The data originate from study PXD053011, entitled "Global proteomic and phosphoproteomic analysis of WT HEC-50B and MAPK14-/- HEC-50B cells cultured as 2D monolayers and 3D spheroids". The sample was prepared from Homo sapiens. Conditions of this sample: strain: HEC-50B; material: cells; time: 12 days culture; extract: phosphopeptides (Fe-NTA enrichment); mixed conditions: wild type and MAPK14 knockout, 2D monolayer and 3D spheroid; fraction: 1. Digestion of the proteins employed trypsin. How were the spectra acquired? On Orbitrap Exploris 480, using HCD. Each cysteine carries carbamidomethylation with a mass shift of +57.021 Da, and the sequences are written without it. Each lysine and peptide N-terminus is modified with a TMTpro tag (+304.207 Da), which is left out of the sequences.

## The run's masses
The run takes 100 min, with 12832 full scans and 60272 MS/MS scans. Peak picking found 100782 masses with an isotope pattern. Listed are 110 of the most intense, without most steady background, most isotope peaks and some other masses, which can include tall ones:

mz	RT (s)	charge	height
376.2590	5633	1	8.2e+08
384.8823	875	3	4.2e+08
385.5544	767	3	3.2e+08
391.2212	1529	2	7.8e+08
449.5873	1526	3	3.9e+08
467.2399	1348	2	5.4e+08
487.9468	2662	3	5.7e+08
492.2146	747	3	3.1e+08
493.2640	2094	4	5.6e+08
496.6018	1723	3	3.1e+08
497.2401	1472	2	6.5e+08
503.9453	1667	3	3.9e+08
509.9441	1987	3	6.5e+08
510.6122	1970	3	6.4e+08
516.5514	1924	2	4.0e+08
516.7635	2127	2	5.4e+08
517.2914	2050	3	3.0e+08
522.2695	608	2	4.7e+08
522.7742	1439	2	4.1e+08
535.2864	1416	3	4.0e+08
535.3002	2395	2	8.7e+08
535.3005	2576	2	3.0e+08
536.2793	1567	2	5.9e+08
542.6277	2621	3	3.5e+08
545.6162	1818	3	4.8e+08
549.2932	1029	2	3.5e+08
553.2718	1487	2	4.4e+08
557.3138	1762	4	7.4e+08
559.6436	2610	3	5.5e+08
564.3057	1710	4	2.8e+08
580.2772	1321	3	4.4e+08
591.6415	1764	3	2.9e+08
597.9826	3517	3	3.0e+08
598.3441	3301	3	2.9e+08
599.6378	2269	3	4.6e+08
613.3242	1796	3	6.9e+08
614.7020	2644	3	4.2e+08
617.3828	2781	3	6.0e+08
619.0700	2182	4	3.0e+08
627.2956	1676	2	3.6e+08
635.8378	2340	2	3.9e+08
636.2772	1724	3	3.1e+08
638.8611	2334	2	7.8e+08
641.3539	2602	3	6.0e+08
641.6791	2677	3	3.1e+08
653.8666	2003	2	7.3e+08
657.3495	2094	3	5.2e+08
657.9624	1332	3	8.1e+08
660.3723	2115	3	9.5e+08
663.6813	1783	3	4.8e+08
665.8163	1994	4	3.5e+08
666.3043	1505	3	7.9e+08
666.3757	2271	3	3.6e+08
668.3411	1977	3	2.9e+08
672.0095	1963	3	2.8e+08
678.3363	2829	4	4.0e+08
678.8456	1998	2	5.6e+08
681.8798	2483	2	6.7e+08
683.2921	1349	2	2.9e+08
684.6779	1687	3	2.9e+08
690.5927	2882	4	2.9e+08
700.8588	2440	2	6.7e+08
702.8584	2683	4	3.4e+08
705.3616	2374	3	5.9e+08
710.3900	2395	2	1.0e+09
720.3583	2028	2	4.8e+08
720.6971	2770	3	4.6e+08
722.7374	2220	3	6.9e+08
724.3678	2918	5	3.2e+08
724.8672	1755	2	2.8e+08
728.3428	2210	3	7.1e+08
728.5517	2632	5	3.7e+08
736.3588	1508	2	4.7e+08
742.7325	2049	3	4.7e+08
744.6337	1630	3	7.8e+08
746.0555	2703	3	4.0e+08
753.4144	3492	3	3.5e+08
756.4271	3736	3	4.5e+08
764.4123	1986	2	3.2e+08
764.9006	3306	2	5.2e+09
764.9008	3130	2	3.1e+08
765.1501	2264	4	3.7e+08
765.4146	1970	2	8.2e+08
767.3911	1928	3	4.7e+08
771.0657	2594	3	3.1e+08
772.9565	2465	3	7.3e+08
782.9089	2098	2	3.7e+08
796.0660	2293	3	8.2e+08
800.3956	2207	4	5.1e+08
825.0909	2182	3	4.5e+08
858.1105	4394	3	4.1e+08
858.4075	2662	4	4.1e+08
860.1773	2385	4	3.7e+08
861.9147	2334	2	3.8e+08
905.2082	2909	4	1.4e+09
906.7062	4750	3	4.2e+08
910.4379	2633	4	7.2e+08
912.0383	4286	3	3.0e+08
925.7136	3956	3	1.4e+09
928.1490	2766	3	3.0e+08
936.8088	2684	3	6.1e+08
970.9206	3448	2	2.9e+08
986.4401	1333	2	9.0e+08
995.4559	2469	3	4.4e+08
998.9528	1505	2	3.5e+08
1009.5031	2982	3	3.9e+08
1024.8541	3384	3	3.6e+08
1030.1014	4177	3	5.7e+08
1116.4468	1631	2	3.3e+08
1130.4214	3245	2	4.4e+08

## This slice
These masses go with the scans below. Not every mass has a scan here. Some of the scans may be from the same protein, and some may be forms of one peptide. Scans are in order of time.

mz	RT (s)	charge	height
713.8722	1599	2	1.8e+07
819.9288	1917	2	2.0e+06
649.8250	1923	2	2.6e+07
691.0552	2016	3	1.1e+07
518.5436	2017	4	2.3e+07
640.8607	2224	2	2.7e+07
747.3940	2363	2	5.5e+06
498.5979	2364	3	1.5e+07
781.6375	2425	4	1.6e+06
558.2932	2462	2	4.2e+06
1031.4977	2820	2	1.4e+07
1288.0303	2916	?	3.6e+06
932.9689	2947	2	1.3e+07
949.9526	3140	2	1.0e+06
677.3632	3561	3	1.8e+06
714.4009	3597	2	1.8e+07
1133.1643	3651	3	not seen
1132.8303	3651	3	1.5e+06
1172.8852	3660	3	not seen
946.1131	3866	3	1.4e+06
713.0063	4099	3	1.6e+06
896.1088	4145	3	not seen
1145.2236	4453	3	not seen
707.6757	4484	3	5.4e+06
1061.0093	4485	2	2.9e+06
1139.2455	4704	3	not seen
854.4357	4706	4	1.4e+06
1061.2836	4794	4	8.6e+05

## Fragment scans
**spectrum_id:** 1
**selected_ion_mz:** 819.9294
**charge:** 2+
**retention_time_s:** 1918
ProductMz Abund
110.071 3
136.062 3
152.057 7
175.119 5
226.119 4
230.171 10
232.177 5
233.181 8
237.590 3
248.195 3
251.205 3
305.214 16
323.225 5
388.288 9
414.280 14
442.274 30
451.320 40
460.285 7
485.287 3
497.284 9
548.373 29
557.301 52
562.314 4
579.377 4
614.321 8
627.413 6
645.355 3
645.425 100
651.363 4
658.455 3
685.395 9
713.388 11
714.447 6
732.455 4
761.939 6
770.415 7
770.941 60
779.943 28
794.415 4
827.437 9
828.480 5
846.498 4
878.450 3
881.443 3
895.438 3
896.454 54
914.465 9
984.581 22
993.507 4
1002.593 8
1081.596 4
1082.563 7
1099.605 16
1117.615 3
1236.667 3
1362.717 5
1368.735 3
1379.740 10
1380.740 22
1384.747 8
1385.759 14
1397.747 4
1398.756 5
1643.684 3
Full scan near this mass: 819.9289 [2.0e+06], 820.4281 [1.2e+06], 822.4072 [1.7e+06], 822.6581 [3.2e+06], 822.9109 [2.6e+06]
Peak annotations: y1 (451.320), y2 (548.373), y3 (645.425), y7 (1082.563), b1 (442.274), b2 (557.301), b4 (770.415), b5 (827.437), y3-H2O (627.413), y4-H3PO4 (714.447), y4-H2O (794.415), y7-H3PO4 (984.581), y8-H3PO4 (1099.605), b6-H3PO4 (896.454), b7-H3PO4 (993.507), a1 (414.280), precursor-H3PO4²⁺ (770.941), imm. H (110.071), whole tag (305.214)
Rank 1: HDNVGS[Phospho]PPK
Confidence: 65%
Close rivals: DHNVGS[Phospho]PPK, 10%; none of these, 25%
The peaks leave doubt about the order of one residue pair.

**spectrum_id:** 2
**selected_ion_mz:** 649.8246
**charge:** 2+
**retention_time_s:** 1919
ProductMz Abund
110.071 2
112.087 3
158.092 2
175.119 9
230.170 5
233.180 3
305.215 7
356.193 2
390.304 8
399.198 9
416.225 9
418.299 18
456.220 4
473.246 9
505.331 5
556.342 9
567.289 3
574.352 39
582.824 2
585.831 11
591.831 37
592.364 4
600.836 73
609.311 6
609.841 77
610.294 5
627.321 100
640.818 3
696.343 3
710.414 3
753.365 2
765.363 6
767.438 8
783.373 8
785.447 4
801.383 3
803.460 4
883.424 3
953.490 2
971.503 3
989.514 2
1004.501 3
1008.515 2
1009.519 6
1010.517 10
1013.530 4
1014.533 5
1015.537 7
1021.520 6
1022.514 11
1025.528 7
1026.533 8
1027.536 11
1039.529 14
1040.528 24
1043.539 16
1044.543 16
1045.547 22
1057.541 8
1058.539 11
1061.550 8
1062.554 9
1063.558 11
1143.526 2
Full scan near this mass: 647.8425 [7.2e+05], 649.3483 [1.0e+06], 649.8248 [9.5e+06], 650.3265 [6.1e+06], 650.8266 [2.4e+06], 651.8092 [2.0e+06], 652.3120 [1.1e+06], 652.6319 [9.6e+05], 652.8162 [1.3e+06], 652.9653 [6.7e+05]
Peak annotations: y1 (175.119), y4 (416.225), y5 (473.246), y7 (627.321), b1 (418.299), b2 (505.331), b6 (883.424), y1-NH3 (158.092), y4-NH3 (399.198), y5-NH3 (456.220), y7-H2O (609.311), y7-NH3 (610.294), y8-H3PO4 (696.343), y9-H3PO4 (783.373), b3-H3PO4 (574.352), b6-H3PO4 (785.447), a1 (390.304), precursor-H3PO4²⁺ (600.836), precursor-H2O²⁺ (640.818), imm. R-NH3 (112.087), whole tag (305.215)
Rank 1: LSS[Phospho]PGGPGSR
Confidence: 99%
Close rivals: nothing close

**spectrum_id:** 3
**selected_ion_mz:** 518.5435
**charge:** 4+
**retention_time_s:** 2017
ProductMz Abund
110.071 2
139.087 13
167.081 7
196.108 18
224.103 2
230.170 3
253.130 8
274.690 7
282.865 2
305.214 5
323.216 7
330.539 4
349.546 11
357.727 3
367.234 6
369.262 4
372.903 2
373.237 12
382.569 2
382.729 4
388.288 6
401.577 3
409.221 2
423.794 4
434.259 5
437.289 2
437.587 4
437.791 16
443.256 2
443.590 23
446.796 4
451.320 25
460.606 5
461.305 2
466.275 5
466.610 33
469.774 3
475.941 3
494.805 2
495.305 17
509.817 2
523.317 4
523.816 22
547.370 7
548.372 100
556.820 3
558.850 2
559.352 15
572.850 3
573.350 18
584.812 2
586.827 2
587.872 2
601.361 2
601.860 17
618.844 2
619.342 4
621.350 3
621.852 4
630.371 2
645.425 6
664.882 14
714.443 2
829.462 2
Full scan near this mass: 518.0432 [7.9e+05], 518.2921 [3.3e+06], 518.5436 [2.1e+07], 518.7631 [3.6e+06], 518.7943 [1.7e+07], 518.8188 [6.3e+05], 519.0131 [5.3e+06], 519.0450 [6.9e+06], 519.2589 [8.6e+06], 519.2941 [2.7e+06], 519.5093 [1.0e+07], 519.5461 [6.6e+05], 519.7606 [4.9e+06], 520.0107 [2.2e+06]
Peak annotations: y1 (451.320), y2 (548.372), y2²⁺ (274.690), y3 (645.425), y3²⁺ (323.216), b1²⁺ (369.262), b3²⁺ (495.305), b3³⁺ (330.539), b5²⁺ (601.860), b5³⁺ (401.577), b6²⁺ (630.371), y4-H3PO4 (714.443), y4-H3PO4²⁺ (357.727), b6-NH3²⁺ (621.852), b7-H3PO4²⁺ (664.882), imm. H (110.071), whole tag (305.214)
Rank 1: KDHNVGS[Phospho]PPK
Confidence: 99%
Close rivals: nothing close

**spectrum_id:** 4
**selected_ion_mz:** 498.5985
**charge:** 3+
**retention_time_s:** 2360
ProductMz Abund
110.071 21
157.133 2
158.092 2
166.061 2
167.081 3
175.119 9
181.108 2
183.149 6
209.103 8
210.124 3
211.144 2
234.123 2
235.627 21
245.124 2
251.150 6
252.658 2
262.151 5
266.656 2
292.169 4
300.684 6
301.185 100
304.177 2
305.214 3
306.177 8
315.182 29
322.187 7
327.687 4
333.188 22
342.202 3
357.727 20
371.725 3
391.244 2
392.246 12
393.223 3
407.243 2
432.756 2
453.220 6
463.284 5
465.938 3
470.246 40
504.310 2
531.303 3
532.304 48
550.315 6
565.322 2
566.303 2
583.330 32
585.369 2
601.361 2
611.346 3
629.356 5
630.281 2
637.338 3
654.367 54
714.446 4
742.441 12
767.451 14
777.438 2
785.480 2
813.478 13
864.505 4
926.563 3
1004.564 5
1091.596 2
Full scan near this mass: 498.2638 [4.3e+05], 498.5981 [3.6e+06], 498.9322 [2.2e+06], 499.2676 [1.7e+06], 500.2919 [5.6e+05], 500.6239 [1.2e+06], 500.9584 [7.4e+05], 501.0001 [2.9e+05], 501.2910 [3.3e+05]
Peak annotations: y1 (175.119), y2 (262.151), y3 (333.188), y4 (470.246), y4²⁺ (235.627), y5 (583.330), y5²⁺ (292.169), y6 (654.367), y6²⁺ (327.687), y7 (767.451), y8 (864.505), y8²⁺ (432.756), b1 (392.246), b2 (463.284), b3 (630.281), y1-NH3 (158.092), y2-NH3 (245.124), y4-NH3 (453.220), y5-H2O (565.322), y5-NH3 (566.303), y6-NH3 (637.338), y10-H3PO4 (1004.564), b3-H3PO4 (532.304), b4-H3PO4 (629.356), b5-H3PO4 (742.441), b6-H3PO4 (813.478), b7-H3PO4 (926.563), b10-H3PO4²⁺ (611.346), precursor-H3PO4³⁺ (465.938), internal HA-CO (181.108), internal PL-CO (183.149), internal HA (209.103), internal PL (211.144), internal LH (251.150), internal ALH (322.187), internal ALHA (393.223), imm. H (110.071), whole tag (305.214)
Rank 1: SAS[Phospho]PLALHASR
Confidence: 99%
Close rivals: nothing close

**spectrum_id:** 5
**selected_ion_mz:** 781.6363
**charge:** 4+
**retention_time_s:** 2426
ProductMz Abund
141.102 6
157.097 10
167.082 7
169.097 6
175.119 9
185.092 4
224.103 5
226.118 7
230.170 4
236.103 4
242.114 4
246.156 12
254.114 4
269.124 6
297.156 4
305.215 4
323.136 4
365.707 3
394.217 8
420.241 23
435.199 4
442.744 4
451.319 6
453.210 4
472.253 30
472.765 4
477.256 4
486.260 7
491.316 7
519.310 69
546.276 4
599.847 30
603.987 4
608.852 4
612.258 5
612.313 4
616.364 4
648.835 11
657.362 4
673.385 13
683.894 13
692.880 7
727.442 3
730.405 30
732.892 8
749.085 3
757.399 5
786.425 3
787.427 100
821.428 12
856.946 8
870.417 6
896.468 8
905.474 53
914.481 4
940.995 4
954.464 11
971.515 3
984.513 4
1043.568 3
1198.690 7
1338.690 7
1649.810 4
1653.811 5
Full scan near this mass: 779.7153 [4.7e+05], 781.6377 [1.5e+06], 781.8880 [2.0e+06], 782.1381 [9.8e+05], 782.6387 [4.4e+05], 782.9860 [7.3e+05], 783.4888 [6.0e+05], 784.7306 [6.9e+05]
Peak annotations: y1 (175.119), y2 (246.156), y4 (472.253), y9²⁺ (648.835), y14²⁺ (870.417), y16²⁺ (954.464), b1 (420.241), b2 (519.310), b3 (616.364), b4 (673.385), b5 (730.405), b6 (787.427), b8 (971.515), y6-H3PO4 (612.313), y9-H3PO4 (1198.690), y9-H3PO4²⁺ (599.847), y10-H3PO4²⁺ (657.362), y11-H3PO4²⁺ (692.880), y12-H3PO4²⁺ (757.399), y14-H3PO4²⁺ (821.428), y15-H3PO4²⁺ (856.946), y16-H3PO4²⁺ (905.474), y17-H3PO4²⁺ (940.995), y18-H3PO4²⁺ (984.513), a2 (491.316), internal AP-CO (141.102), internal PS-CO (157.097), internal PS-H2O (167.082), internal AP (169.097), internal PS (185.092), internal GPS-H2O (224.103), internal PAG (226.118), internal GPS (242.114), internal PGGG (269.124), internal APAG (297.156), internal PGGGPS (453.210), whole tag (305.215)
Rank 1: DVPGGGPSSSAPAGAEADGPKAS[Phospho]PEAR
Confidence: 99%
Close rivals: nothing close

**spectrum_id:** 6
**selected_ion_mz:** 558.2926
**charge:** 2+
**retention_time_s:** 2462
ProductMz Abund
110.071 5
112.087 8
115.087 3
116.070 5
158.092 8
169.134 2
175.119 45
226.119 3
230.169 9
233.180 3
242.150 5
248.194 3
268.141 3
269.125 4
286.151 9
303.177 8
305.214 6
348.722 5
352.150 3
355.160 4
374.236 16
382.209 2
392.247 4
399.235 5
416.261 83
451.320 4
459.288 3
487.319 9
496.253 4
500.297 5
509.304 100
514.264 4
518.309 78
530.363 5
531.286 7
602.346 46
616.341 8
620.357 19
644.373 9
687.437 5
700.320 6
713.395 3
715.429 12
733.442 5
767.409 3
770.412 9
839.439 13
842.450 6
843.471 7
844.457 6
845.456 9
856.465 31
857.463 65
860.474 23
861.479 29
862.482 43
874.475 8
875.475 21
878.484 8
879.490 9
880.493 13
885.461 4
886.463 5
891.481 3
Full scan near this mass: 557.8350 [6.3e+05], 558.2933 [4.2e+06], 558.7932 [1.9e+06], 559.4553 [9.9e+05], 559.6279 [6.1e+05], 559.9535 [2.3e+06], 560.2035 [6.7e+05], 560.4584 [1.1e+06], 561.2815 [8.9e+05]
Peak annotations: none made
Rank 1: not identified

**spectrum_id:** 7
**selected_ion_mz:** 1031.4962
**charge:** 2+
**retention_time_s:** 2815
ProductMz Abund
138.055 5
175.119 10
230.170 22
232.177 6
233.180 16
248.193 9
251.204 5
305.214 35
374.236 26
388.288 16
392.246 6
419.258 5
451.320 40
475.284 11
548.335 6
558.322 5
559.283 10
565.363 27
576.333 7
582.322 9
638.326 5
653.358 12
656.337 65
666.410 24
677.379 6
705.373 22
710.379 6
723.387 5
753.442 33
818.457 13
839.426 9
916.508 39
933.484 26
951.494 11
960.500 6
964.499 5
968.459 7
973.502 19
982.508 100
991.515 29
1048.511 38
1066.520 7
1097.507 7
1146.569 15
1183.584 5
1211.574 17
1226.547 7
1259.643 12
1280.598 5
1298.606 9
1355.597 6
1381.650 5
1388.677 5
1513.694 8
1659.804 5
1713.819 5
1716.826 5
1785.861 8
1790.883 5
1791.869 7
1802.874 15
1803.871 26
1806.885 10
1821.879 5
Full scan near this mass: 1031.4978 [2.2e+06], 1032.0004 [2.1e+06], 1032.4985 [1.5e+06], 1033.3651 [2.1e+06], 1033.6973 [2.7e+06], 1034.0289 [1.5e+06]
Peak annotations: y1 (451.320), y2 (565.363), y3 (666.410), y4 (753.442), y5 (916.508), y7 (1146.569), y8 (1259.643), y9 (1388.677), b1 (392.246), y2-NH3 (548.335), b2-H3PO4 (475.284), b3-H3PO4 (576.333), b4-H3PO4 (705.373), b5-H3PO4 (818.457), b6-H3PO4 (933.484), b7-H3PO4 (1048.511), b8-H3PO4 (1211.574), b9-H3PO4 (1298.606), b11-H3PO4 (1513.694), precursor-H3PO4²⁺ (982.508), whole tag (305.214)
Rank 1: ST[Phospho]TELDDYSTNK
Confidence: 40%
Close rivals: S[Phospho]TTELDDYSTNK, 35%; STT[Phospho]ELDDYSTNK, 25%
Same sequence; the site is what is uncertain.

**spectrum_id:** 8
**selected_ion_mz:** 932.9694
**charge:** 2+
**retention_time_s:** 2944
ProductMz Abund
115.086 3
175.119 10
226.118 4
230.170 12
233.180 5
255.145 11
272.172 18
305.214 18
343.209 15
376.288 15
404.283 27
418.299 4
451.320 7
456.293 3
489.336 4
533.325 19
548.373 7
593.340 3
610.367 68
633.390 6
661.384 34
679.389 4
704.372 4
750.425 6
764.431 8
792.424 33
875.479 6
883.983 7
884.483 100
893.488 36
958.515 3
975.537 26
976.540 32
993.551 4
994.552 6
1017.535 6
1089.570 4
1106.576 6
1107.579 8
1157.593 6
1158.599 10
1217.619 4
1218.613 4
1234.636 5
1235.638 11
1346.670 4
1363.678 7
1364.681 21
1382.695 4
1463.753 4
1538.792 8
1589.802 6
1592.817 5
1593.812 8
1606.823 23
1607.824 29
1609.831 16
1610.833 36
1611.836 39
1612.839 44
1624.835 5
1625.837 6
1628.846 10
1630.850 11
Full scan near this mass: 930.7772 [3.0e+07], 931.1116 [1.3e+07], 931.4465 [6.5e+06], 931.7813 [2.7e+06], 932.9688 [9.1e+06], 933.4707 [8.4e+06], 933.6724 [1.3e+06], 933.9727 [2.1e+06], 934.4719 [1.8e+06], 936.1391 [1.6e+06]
Peak annotations: y1 (175.119), y2 (272.172), y3 (343.209), y4 (456.293), y6 (610.367), b1 (404.283), b2 (533.325), b3 (661.384), b4 (792.424), b6 (1017.535), y2-NH3 (255.145), y6-NH3 (593.340), y7-H3PO4 (679.389), y8-H3PO4 (750.425), y10-H3PO4 (975.537), y11-H3PO4 (1106.576), y12-H3PO4 (1234.636), y13-H3PO4 (1363.678), b8-H3PO4 (1157.593), a1 (376.288), a3 (633.390), a4 (764.431), precursor-H3PO4²⁺ (883.983), whole tag (305.214), y10-H3PO4 M+1 (976.540), y11-H3PO4 M+1 (1107.579)
Rank 1: VEQMPQAS[Phospho]PGLAPR
Confidence: 99%
Close rivals: nothing close

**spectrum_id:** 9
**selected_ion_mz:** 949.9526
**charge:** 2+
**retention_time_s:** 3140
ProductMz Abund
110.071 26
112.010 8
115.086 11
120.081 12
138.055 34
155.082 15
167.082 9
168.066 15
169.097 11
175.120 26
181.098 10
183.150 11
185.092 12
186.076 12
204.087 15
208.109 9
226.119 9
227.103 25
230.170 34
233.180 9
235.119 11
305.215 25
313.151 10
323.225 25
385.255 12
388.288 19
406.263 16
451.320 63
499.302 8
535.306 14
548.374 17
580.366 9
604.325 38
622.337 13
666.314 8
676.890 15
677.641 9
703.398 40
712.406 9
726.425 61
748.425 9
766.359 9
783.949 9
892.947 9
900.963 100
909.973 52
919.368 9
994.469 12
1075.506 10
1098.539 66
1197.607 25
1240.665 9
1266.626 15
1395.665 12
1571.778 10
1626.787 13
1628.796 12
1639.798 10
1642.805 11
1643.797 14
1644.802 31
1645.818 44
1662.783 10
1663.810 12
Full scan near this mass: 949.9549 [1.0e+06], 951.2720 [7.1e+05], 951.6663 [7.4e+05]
Peak annotations: y1 (175.120), y3 (385.255), y4 (499.302), y6 (726.425), y9 (1098.539), y10 (1197.607), b1 (406.263), b2 (535.306), y11-H3PO4 (1266.626), y12-H3PO4 (1395.665), b3-H3PO4 (604.325), b4-H3PO4 (703.398), b7-H3PO4 (1075.506), precursor-H3PO4²⁺ (900.963), whole tag (305.215)
Rank 1: TES[Phospho]VPCDINNPLR
Confidence: 99%
Close rivals: nothing close

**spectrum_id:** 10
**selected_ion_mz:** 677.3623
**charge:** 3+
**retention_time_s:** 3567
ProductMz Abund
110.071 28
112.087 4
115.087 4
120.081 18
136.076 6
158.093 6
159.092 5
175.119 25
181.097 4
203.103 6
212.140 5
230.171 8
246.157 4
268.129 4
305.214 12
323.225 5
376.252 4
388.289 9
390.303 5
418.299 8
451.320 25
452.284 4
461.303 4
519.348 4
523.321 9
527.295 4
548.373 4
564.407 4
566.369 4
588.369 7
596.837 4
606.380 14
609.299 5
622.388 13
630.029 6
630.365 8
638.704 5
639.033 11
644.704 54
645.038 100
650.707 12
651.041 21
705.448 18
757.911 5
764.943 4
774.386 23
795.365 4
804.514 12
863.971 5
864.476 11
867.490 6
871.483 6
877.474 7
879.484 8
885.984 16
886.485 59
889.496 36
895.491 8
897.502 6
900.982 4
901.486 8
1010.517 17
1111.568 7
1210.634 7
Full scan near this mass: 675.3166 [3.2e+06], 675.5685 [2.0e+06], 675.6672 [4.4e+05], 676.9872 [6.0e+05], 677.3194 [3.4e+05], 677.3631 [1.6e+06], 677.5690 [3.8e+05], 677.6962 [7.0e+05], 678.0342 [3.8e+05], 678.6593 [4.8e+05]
Peak annotations: y1 (175.119), b1 (418.299), b2 (519.348), b3 (606.380), b4 (705.448), b5 (804.514), y1-NH3 (158.093), y7-H3PO4 (774.386), y14-H3PO4²⁺ (757.911), b3-H2O (588.369), b12-H3PO4²⁺ (764.943), a1 (390.303), precursor-H3PO4³⁺ (644.704), imm. R-NH3 (112.087), imm. F (120.081), whole tag (305.214), precursor-H3PO4³⁺ M+1 (645.038)
Rank 1: LTSVVTPRPFGS[Phospho]QTR
Confidence: 85%
Close rivals: LTSVVTPRPFGSQT[Phospho]R, 15%
Same sequence; the site is what is uncertain.

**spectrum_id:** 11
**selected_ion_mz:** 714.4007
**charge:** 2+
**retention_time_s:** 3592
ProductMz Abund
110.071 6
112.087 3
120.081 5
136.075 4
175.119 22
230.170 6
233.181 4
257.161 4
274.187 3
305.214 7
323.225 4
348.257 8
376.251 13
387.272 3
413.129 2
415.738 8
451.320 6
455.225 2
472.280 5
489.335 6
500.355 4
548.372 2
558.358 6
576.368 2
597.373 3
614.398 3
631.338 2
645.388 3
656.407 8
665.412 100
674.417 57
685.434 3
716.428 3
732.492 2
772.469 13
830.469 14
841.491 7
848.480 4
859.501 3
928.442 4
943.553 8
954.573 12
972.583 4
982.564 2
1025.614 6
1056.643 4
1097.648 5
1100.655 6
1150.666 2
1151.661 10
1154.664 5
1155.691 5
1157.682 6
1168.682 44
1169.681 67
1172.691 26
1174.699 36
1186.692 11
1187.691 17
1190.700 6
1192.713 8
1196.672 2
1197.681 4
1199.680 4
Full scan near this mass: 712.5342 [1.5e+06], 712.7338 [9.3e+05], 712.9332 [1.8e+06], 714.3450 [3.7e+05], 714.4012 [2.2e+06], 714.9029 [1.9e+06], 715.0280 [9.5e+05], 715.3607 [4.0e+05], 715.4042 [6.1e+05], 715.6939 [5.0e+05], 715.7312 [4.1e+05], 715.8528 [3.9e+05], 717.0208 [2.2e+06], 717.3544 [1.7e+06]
Peak annotations: y1 (175.119), y2 (274.187), y3 (387.272), y4 (500.355), y5 (614.398), y6 (685.434), y7 (772.469), b1 (376.251), b2 (489.335), b6 (928.442), y2-NH3 (257.161), y5-NH3 (597.373), y8-H3PO4 (841.491), y9-H3PO4 (954.573), b3-H3PO4 (558.358), b4-H3PO4 (645.388), b5-H3PO4 (716.428), b6-H3PO4 (830.469), b7-H3PO4 (943.553), b8-H3PO4 (1056.643), a1 (348.257), precursor-H3PO4²⁺ (665.412), imm. R-NH3 (112.087), whole tag (305.214)
Rank 1: AIS[Phospho]SANLLVR
Confidence: 90%
Close rivals: AISS[Phospho]ANLLVR, 5%
Same sequence; the site is what is uncertain.

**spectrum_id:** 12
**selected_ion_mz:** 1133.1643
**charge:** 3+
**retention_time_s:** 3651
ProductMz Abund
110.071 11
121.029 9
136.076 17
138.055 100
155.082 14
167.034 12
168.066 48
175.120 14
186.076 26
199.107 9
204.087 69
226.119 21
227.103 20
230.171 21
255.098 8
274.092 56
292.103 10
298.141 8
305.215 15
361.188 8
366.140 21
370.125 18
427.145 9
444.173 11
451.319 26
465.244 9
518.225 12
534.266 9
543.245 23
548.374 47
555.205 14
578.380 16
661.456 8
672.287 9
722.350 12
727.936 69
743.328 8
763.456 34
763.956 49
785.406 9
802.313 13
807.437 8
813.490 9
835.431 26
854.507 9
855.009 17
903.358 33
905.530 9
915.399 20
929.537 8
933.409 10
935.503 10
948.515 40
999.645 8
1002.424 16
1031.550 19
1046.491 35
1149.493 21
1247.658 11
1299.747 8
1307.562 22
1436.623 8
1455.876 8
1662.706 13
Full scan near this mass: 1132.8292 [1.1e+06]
Peak annotations: y1 (175.120), y4 (543.245), y5 (672.287), y6 (743.328), y7 (903.358), y8 (1002.424), y9 (1149.493), y11 (1307.562), y14 (1662.706), b1 (465.244), b5 (933.409), b6 (1046.491), b2-H3PO4 (534.266), b4-H3PO4 (722.350), b4-H2O (802.313), b5-H3PO4 (835.431), b5-H2O (915.399), b6-H3PO4 (948.515), internal PGA (226.119), internal PGAYE (518.225), imm. H (110.071), imm. Y (136.076), whole tag (305.215)
Rank 1: CS[Phospho]STLLPGAYENGPEEGTFVCAEHCAR via the M+1 peak
Confidence: 70%
Close rivals: CSS[Phospho]TLLPGAYENGPEEGTFVCAEHCAR via the M+1 peak, 25%
Same sequence; the site is what is uncertain.

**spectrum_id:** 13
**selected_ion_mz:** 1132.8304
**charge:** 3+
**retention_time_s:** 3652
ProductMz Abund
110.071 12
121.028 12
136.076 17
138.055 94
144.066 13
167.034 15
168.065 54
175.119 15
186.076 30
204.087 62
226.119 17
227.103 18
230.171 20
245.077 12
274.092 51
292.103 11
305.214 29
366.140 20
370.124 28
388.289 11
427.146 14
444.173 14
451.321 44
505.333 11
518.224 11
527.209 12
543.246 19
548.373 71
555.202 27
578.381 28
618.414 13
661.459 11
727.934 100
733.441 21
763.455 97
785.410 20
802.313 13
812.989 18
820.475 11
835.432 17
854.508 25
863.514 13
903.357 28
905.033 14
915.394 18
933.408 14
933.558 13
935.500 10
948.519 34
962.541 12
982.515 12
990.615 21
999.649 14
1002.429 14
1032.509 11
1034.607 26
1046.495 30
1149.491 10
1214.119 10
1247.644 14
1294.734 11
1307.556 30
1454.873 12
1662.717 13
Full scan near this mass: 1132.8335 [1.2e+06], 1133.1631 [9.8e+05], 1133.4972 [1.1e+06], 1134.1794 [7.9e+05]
Peak annotations: y1 (175.119), y4 (543.246), y7 (903.357), y8 (1002.429), y9 (1149.491), y11 (1307.556), y14 (1662.717), b5 (933.408), b6 (1046.495), b4-H2O (802.313), b5-H3PO4 (835.432), b5-H2O (915.394), b6-H3PO4 (948.519), imm. H (110.071), imm. Y (136.076), whole tag (305.214)
Rank 1: CS[Phospho]STLLPGAYENGPEEGTFVCAEHCAR
Confidence: 50%
Close rivals: CSS[Phospho]TLLPGAYENGPEEGTFVCAEHCAR, 35%
Same sequence; the site is what is uncertain.

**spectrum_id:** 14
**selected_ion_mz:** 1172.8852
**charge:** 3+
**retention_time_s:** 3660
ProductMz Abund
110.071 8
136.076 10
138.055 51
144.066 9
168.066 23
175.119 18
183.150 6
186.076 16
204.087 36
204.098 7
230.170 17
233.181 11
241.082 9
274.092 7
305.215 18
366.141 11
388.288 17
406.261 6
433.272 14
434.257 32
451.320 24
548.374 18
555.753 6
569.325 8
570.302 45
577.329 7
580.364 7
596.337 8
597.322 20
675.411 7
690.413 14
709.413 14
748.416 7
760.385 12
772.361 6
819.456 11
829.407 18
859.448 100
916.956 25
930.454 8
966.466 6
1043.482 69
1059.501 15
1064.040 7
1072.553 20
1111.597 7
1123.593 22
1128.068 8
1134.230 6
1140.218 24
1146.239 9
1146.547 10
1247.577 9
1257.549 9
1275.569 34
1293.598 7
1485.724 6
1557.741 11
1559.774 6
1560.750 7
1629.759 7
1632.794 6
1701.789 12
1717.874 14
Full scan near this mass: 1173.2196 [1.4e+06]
Peak annotations: y1 (175.119), y4 (570.302), y6 (772.361), y9 (1043.482), y13 (1717.874), y13²⁺ (859.448), y14²⁺ (916.956), b1 (434.257), b2 (597.322), b3 (760.385), y18-H3PO4²⁺ (1128.068), b4-H2O (829.407), b5-H2O (930.454), b6-H2O (1059.501), b8-H2O (1275.569), b10-H2O (1485.724), b12-H3PO4 (1701.789), a1 (406.261), a2 (569.325), precursor-H3PO4³⁺ (1140.218), internal GGQK (675.411), imm. Y (136.076), whole tag (305.215)
Rank 1: EYYSTESEPLT[Phospho]N[Deamidated]GGQKPSSSDTFFR
Confidence: 90%
Close rivals: nothing close

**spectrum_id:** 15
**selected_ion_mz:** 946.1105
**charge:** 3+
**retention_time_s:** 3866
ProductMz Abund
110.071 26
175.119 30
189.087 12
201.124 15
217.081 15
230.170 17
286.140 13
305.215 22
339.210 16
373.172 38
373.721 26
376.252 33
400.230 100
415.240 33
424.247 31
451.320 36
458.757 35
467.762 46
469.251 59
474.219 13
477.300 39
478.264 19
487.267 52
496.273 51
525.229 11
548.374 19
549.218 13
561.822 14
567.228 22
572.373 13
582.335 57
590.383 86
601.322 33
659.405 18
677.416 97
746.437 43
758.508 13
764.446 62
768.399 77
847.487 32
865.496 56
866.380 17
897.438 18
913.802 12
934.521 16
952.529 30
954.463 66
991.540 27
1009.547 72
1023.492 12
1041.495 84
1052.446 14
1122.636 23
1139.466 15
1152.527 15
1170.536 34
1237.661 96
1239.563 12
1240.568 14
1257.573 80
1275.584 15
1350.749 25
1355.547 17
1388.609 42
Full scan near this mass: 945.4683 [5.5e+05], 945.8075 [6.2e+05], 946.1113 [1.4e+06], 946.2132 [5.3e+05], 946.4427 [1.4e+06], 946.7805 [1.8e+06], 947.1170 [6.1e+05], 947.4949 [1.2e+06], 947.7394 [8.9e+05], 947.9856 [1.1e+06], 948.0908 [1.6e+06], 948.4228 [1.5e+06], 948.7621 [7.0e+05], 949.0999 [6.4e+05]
Peak annotations: y1 (175.119), y3 (400.230), y4 (567.228), y7 (866.380), y9 (1052.446), y10 (1139.466), y12 (1355.547), b1 (376.252), b2 (477.300), b3 (590.383), b4 (677.416), b5 (764.446), b6 (865.496), b7 (952.529), b8 (1009.547), b9 (1122.636), b10 (1237.661), b11 (1350.749), y4-H3PO4 (469.251), y4-H2O (549.218), y5-H3PO4 (582.335), y7-H3PO4 (768.399), y8-H3PO4 (897.438), y9-H3PO4 (954.463), y10-H3PO4 (1041.495), y11-H3PO4 (1170.536), y12-H3PO4 (1257.573), y13-H3PO4 (1388.609), b3-H2O (572.373), b4-H2O (659.405), b5-H2O (746.437), b6-H2O (847.487), b7-H2O (934.521), b8-H2O (991.540), internal ST (189.087), internal LS (201.124), internal SE (217.081), internal GLD (286.140), internal SGLD (373.172), whole tag (305.215)
Rank 1: ATLSSTSGLDLMSESGEGEIS[Phospho]PQR
Confidence: 99%
Close rivals: nothing close

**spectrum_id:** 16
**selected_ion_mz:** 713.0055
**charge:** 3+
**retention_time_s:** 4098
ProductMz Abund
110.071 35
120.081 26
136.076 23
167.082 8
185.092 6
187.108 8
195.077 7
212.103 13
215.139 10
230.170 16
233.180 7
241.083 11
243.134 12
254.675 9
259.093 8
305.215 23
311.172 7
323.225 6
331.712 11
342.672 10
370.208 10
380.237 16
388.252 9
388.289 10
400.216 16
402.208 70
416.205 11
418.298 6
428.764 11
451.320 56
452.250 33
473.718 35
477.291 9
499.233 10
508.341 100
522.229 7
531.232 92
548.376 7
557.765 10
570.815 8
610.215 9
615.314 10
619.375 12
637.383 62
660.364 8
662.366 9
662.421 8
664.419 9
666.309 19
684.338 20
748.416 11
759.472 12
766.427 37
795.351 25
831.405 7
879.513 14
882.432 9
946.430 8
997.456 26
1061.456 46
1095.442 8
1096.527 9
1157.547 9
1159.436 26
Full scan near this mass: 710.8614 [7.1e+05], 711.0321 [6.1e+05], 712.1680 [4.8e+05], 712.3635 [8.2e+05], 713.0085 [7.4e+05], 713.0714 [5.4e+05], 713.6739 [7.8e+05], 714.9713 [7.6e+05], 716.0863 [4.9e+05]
Peak annotations: y1 (451.320), y2 (508.341), y2²⁺ (254.675), y3 (637.383), y4 (766.427), y5 (879.513), b1 (452.250), b2 (615.314), b6 (1159.436), y3-H2O (619.375), y4-H2O (748.416), b3-H3PO4 (684.338), b4-H3PO4 (831.405), b5-H3PO4 (946.430), b6-H3PO4 (1061.456), b6-CH4SO (1095.442), internal LE-CO (215.139), internal EE-H2O (241.083), internal LE (243.134), internal EE (259.093), imm. F (120.081), imm. Y (136.076), whole tag (305.215)
Rank 1: M[Oxidation]YS[Phospho]FDDVLEEGK
Confidence: 99%
Close rivals: nothing close

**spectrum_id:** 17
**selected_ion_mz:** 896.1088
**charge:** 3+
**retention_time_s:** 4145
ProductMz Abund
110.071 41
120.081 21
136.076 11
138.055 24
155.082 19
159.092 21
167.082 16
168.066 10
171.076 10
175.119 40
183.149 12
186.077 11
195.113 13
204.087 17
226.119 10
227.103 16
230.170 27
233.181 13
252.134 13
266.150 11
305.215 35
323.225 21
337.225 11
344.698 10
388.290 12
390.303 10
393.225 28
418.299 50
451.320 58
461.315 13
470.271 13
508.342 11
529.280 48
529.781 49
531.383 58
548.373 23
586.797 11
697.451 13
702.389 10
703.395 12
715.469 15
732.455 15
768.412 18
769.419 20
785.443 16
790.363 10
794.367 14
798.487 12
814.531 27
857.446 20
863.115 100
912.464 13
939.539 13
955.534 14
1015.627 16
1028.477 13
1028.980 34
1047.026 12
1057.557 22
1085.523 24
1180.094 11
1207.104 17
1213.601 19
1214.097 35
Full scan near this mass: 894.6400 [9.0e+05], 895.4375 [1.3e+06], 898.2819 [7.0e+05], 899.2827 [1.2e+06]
Peak annotations: y1 (175.119), y5²⁺ (344.698), y6 (785.443), y6²⁺ (393.225), y10 (1057.557), y10²⁺ (529.280), y11²⁺ (586.797), b1 (418.299), b2 (531.383), b4 (715.469), b5 (814.531), y6-NH3 (768.412), y8-NH3 (912.464), y19-H3PO4²⁺ (1028.477), b4-H2O (697.451), a1 (390.303), imm. Y (136.076), imm. W (159.092), whole tag (305.215), y10²⁺ M+1 (529.781), y6-NH3 M+1 (769.419), y19-H3PO4²⁺ M+1 (1028.980)
Rank 1: LLPSVWS[Phospho]ESEDGAGSPPPYRR via the M+2 peak
Confidence: 55%
Close rivals: LLPSVWSES[Phospho]EDGAGSPPPYRR via the M+2 peak, 35%
Same sequence; the site is what is uncertain.

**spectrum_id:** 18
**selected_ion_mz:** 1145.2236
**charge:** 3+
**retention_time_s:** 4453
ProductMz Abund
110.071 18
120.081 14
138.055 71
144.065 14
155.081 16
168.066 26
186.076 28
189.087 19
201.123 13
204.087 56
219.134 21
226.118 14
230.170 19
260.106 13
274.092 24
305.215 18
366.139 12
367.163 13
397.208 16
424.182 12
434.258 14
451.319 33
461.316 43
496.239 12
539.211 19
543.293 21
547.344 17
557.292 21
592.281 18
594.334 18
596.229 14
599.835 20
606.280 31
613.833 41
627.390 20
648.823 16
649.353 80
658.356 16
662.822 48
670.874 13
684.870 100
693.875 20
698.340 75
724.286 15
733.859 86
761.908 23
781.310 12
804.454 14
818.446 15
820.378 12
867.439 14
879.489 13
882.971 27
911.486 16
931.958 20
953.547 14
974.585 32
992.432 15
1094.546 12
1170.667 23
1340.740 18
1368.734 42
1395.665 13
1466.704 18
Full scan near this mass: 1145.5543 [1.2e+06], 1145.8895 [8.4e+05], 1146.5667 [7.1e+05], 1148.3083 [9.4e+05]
Peak annotations: y2 (219.134), b1 (461.316), b5²⁺ (496.239), b7²⁺ (606.280), b8²⁺ (662.822), b9 (1395.665), b9²⁺ (698.340), b10 (1466.704), b10²⁺ (733.859), b13²⁺ (867.439), b14²⁺ (931.958), y2-H2O (201.123), b3-H3PO4 (627.390), b7-H3PO4²⁺ (557.292), b8-H3PO4²⁺ (613.833), b9-H3PO4²⁺ (649.353), b10-H3PO4 (1368.734), b10-H3PO4²⁺ (684.870), b12-H3PO4²⁺ (761.908), b13-H3PO4²⁺ (818.446), b14-H3PO4²⁺ (882.971), b15-H3PO4²⁺ (911.486), internal PG (155.081), internal TS (189.087), internal APG (226.118), internal QM (260.106), internal PGPD (367.163), internal PGLE (397.208), internal PGPDG (424.182), internal PGPDGD (539.211), imm. H (110.071), whole tag (305.215)
Rank 1: RPS[Phospho]HEGYLAAPGLEGPGPDGDGQMQLVTSL
Confidence: 90%
Close rivals: nothing close

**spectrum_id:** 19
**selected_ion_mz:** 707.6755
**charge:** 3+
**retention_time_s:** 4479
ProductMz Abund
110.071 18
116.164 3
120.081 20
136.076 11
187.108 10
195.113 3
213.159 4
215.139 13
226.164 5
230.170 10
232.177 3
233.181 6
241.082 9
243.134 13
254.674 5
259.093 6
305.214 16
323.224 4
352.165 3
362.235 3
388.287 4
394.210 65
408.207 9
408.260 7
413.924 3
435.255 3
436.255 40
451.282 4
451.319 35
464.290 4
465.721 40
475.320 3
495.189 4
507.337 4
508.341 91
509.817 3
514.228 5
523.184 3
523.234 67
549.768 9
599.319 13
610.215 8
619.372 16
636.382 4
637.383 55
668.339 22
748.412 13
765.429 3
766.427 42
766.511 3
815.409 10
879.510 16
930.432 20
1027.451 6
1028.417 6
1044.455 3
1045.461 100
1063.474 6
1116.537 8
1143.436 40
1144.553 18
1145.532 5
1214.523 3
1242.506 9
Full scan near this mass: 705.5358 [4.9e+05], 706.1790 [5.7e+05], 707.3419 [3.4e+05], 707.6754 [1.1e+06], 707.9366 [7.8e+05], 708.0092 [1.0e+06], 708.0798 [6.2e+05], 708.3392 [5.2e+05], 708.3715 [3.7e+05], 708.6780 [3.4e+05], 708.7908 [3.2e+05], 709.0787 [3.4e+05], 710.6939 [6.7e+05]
Against scan 16, the neutral mass is about 15.99 Da lighter. Shared peaks include that scan's y1, y2, y2²⁺, y3, y4 and y5. Moved by the same mass: that scan's b1 to 436.255, b2 to 599.319, b6 to 1143.436.
Peak annotations: y1 (451.319), y1²⁺ (226.164), y2 (508.341), y2²⁺ (254.674), y3 (637.383), y4 (766.427), y5 (879.510), b1 (436.255), b2 (599.319), b5 (1028.417), b6 (1143.436), b7 (1242.506), y3-H2O (619.372), y4-H2O (748.412), b3-H3PO4 (668.339), b4-H3PO4 (815.409), b5-H3PO4 (930.432), b6-H3PO4 (1045.461), a1 (408.260), internal VL (213.159), internal LE-CO (215.139), internal EE-H2O (241.082), internal LE (243.134), internal EE (259.093), imm. F (120.081), imm. Y (136.076), whole tag (305.214)
Rank 1: MYS[Phospho]FDDVLEEGK
Confidence: 99%
Close rivals: nothing close

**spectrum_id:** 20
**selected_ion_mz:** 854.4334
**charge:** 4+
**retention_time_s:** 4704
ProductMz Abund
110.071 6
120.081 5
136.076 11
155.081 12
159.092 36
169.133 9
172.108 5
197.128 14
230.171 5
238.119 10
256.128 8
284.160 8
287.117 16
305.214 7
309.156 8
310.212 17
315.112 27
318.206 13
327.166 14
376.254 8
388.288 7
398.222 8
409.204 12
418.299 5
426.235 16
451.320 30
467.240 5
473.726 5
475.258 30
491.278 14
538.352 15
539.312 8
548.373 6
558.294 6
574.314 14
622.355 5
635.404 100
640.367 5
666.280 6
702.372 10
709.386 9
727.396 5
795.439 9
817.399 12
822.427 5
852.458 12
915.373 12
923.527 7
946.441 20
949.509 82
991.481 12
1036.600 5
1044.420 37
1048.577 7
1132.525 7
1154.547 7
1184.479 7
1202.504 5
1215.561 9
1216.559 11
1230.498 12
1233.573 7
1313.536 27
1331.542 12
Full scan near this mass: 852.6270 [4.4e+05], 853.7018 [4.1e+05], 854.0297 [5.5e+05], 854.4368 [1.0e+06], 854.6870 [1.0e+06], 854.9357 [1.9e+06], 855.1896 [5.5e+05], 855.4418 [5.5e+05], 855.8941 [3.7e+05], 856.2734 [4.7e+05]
Peak annotations: y1 (451.320), y2 (538.352), y3 (635.404), y3²⁺ (318.206), y4 (795.439), y4²⁺ (398.222), y5 (852.458), y6 (949.509), y6²⁺ (475.258), y7 (1048.577), b1 (376.254), b2 (491.278), b5 (915.373), b6 (1044.420), b7 (1230.498), b8 (1331.542), y9-NH3²⁺ (622.355), b3-H3PO4 (574.314), b4-H3PO4 (702.372), b5-H3PO4 (817.399), b6-H3PO4 (946.441), b7-H3PO4 (1132.525), b8-H3PO4 (1233.573), b8-H2O (1313.536), a7 (1202.504), internal PG (155.081), internal PV-CO (169.133), internal PV (197.128), internal TPG-H2O (238.119), internal TPG (256.128), internal SPV (284.160), internal PVL (310.212), internal PGC (315.112), internal PGTA (327.166), internal PGTAV (426.235), imm. W (159.092), whole tag (305.214)
Rank 1: ADT[Phospho]QDEWTPGTAVLTSPVLVPGCPSK
Confidence: 99%
Close rivals: nothing close

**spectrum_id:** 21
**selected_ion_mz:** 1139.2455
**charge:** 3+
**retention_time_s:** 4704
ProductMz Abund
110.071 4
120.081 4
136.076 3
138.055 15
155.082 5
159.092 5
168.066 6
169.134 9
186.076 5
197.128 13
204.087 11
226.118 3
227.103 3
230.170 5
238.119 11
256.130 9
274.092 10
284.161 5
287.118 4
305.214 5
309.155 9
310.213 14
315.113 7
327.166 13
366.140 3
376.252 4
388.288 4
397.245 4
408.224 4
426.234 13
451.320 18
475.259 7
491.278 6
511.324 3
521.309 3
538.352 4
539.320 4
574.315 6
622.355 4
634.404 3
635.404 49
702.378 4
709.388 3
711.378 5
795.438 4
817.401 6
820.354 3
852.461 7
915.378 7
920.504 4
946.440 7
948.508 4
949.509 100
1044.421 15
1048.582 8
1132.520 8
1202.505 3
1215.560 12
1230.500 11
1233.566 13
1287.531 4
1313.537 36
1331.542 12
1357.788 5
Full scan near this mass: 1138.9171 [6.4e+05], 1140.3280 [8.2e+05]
Peak annotations: y1 (451.320), y2 (538.352), y3 (635.404), y4 (795.438), y5 (852.461), y6 (949.509), y6²⁺ (475.259), y7 (1048.582), y10 (1357.788), b1 (376.252), b2 (491.278), b5 (915.378), b6 (1044.421), b7 (1230.500), b8 (1331.542), y9-NH3²⁺ (622.355), b3-H3PO4 (574.315), b4-H3PO4 (702.378), b5-H3PO4 (817.401), b6-H3PO4 (946.440), b7-H3PO4 (1132.520), b8-H3PO4 (1233.566), b8-H2O (1313.537), a7 (1202.505), internal PG (155.082), internal PV-CO (169.134), internal PV (197.128), internal TPG-H2O (238.119), internal TPG (256.130), internal SPV (284.161), internal PVL (310.213), internal PGC (315.113), internal PGTA (327.166), internal SPVL (397.245), internal PGTAV (426.234), internal PGTAVL (539.320), imm. W (159.092), whole tag (305.214)
Rank 1: ADT[Phospho]QDEWTPGTAVLTSPVLVPGCPSK via the M+1 peak
Confidence: 99%
Close rivals: nothing close

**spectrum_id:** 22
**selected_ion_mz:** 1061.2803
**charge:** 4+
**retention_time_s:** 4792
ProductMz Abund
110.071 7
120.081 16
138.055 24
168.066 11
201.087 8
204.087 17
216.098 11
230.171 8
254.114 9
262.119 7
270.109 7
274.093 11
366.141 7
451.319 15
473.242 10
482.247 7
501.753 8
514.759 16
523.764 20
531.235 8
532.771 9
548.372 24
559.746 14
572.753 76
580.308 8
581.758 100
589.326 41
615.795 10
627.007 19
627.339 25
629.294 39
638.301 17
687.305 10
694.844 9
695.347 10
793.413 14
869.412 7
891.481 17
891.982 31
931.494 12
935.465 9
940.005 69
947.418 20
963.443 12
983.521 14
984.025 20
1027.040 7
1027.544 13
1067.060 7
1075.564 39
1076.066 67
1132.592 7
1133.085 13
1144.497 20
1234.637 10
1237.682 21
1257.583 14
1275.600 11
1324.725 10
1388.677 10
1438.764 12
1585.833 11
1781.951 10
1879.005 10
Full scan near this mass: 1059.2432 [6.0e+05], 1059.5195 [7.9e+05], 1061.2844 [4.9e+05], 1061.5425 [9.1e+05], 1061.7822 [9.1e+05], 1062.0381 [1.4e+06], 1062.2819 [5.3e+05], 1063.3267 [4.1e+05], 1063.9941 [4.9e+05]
Peak annotations: y1 (451.319), y2 (548.372), y8 (1237.682), y9 (1324.725), y10 (1438.764), y11 (1585.833), y11²⁺ (793.413), y13 (1781.951), y13²⁺ (891.481), y14 (1879.005), y14²⁺ (940.005), y14³⁺ (627.007), y15²⁺ (983.521), y16²⁺ (1027.040), y17²⁺ (1075.564), y18²⁺ (1132.592), y20²⁺ (1234.637), y26³⁺ (1027.544), b4 (687.305), b6 (947.418), b9 (1275.600), b10 (1388.677), y14-NH3²⁺ (931.494), y17-NH3²⁺ (1067.060), b4-H3PO4 (589.326), b8-H2O (1144.497), b9-H2O (1257.583), internal AE (201.087), internal NT (216.098), internal FN (262.119), imm. F (120.081), y14³⁺ M+1 (627.339), y13²⁺ M+1 (891.982), y15²⁺ M+1 (984.025), y17²⁺ M+1 (1076.066), y18²⁺ M+1 (1133.085)
Rank 1: GGTS[Phospho]PYNTLIAESVGFNPSSPPVFNSPGSYREPK
Confidence: 80%
Close rivals: GGT[Phospho]SPYNTLIAESVGFNPSSPPVFNSPGSYREPK, 20%
Same sequence; the site is what is uncertain.

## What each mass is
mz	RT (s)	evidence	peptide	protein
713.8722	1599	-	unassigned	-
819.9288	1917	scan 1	HDNVGS[Phospho]PPK (uncertain)	-
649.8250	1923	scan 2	LSS[Phospho]PGGPGSR	EML3
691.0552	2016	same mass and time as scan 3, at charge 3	KDHNVGS[Phospho]PPK	BLTP3B
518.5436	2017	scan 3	KDHNVGS[Phospho]PPK	BLTP3B
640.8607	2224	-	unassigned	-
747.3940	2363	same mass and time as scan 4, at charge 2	SAS[Phospho]PLALHASR	MICALL1
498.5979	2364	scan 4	SAS[Phospho]PLALHASR	MICALL1
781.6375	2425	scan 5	DVPGGGPSSSAPAGAEADGPKAS[Phospho]PEAR	MICALL1
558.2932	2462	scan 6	unassigned	-
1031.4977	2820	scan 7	ST[Phospho]TELDDYSTNK (site uncertain)	LMO7
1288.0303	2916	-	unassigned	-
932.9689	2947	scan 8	VEQMPQAS[Phospho]PGLAPR	MICALL1
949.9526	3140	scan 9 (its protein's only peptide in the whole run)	TES[Phospho]VPCDINNPLR	KSR2 (rests on one peptide)
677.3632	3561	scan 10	LTSVVTPRPFGS[Phospho]QTR (site uncertain)	LMO7
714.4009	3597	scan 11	AIS[Phospho]SANLLVR (site uncertain)	EML3
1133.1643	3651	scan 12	CS[Phospho]STLLPGAYENGPEEGTFVCAEHCAR via the M+1 peak (site uncertain)	MICALL1
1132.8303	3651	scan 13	CS[Phospho]STLLPGAYENGPEEGTFVCAEHCAR (site uncertain)	MICALL1
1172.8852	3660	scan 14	EYYSTESEPLT[Phospho]N[Deamidated]GGQKPSSSDTFFR	BLTP3B
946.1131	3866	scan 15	ATLSSTSGLDLMSESGEGEIS[Phospho]PQR	LMO7
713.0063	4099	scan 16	M[Oxidation]YS[Phospho]FDDVLEEGK	LMO7
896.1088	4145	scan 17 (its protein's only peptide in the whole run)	LLPSVWS[Phospho]ESEDGAGSPPPYRR via the M+2 peak (site uncertain)	MBD1 (rests on one peptide)
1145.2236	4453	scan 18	RPS[Phospho]HEGYLAAPGLEGPGPDGDGQMQLVTSL	ADGRL1
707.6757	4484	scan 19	MYS[Phospho]FDDVLEEGK	LMO7
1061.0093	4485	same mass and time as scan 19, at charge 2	MYS[Phospho]FDDVLEEGK	LMO7
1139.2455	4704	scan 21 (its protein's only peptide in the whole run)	ADT[Phospho]QDEWTPGTAVLTSPVLVPGCPSK via the M+1 peak	MBD1 (rests on one peptide)
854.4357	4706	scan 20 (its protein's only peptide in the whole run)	ADT[Phospho]QDEWTPGTAVLTSPVLVPGCPSK	MBD1 (rests on one peptide)
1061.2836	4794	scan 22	GGTS[Phospho]PYNTLIAESVGFNPSSPPVFNSPGSYREPK (site uncertain)	ADGRL1

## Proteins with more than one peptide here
- Scans 2 and 11: 2 peptides of Echinoderm microtubule-associated protein-like 3 (EML3, Q32P44). These scans cover residues 174-183 and 196-205 of its 896 residues.
- Scans 3 and 14: 2 peptides of Bridge-like lipid transfer protein family member 3B (BLTP3B, A0JNW5). These scans cover residues 408-417 and 771-795 of its 1464 residues.
- Scans 4, 5, 8, 12 and 13: 4 peptides of MICAL-like protein 1 (MICALL1, Q8N3F8). These scans cover residues 194-220, 251-277, 484-494 and 571-584 of its 863 residues.
- Scans 7, 10, 15, 16 and 19: 4 peptides of LIM domain only protein 7 (LMO7, Q8WWI1). These scans cover residues 803-814, 908-922, 1006-1029 and 1423-1434 of its 1683 residues.
- Scans 17, 20 and 21: 2 peptides of Methyl-CpG-binding domain protein 1 (MBD1, Q9UIS9). These scans cover residues 385-405 and 503-528 of its 605 residues.
- Scans 18 and 22: 2 peptides of Adhesion G protein-coupled receptor L1 (ADGRL1, O94910). These scans cover residues 1195-1228 and 1445-1474 of its 1474 residues.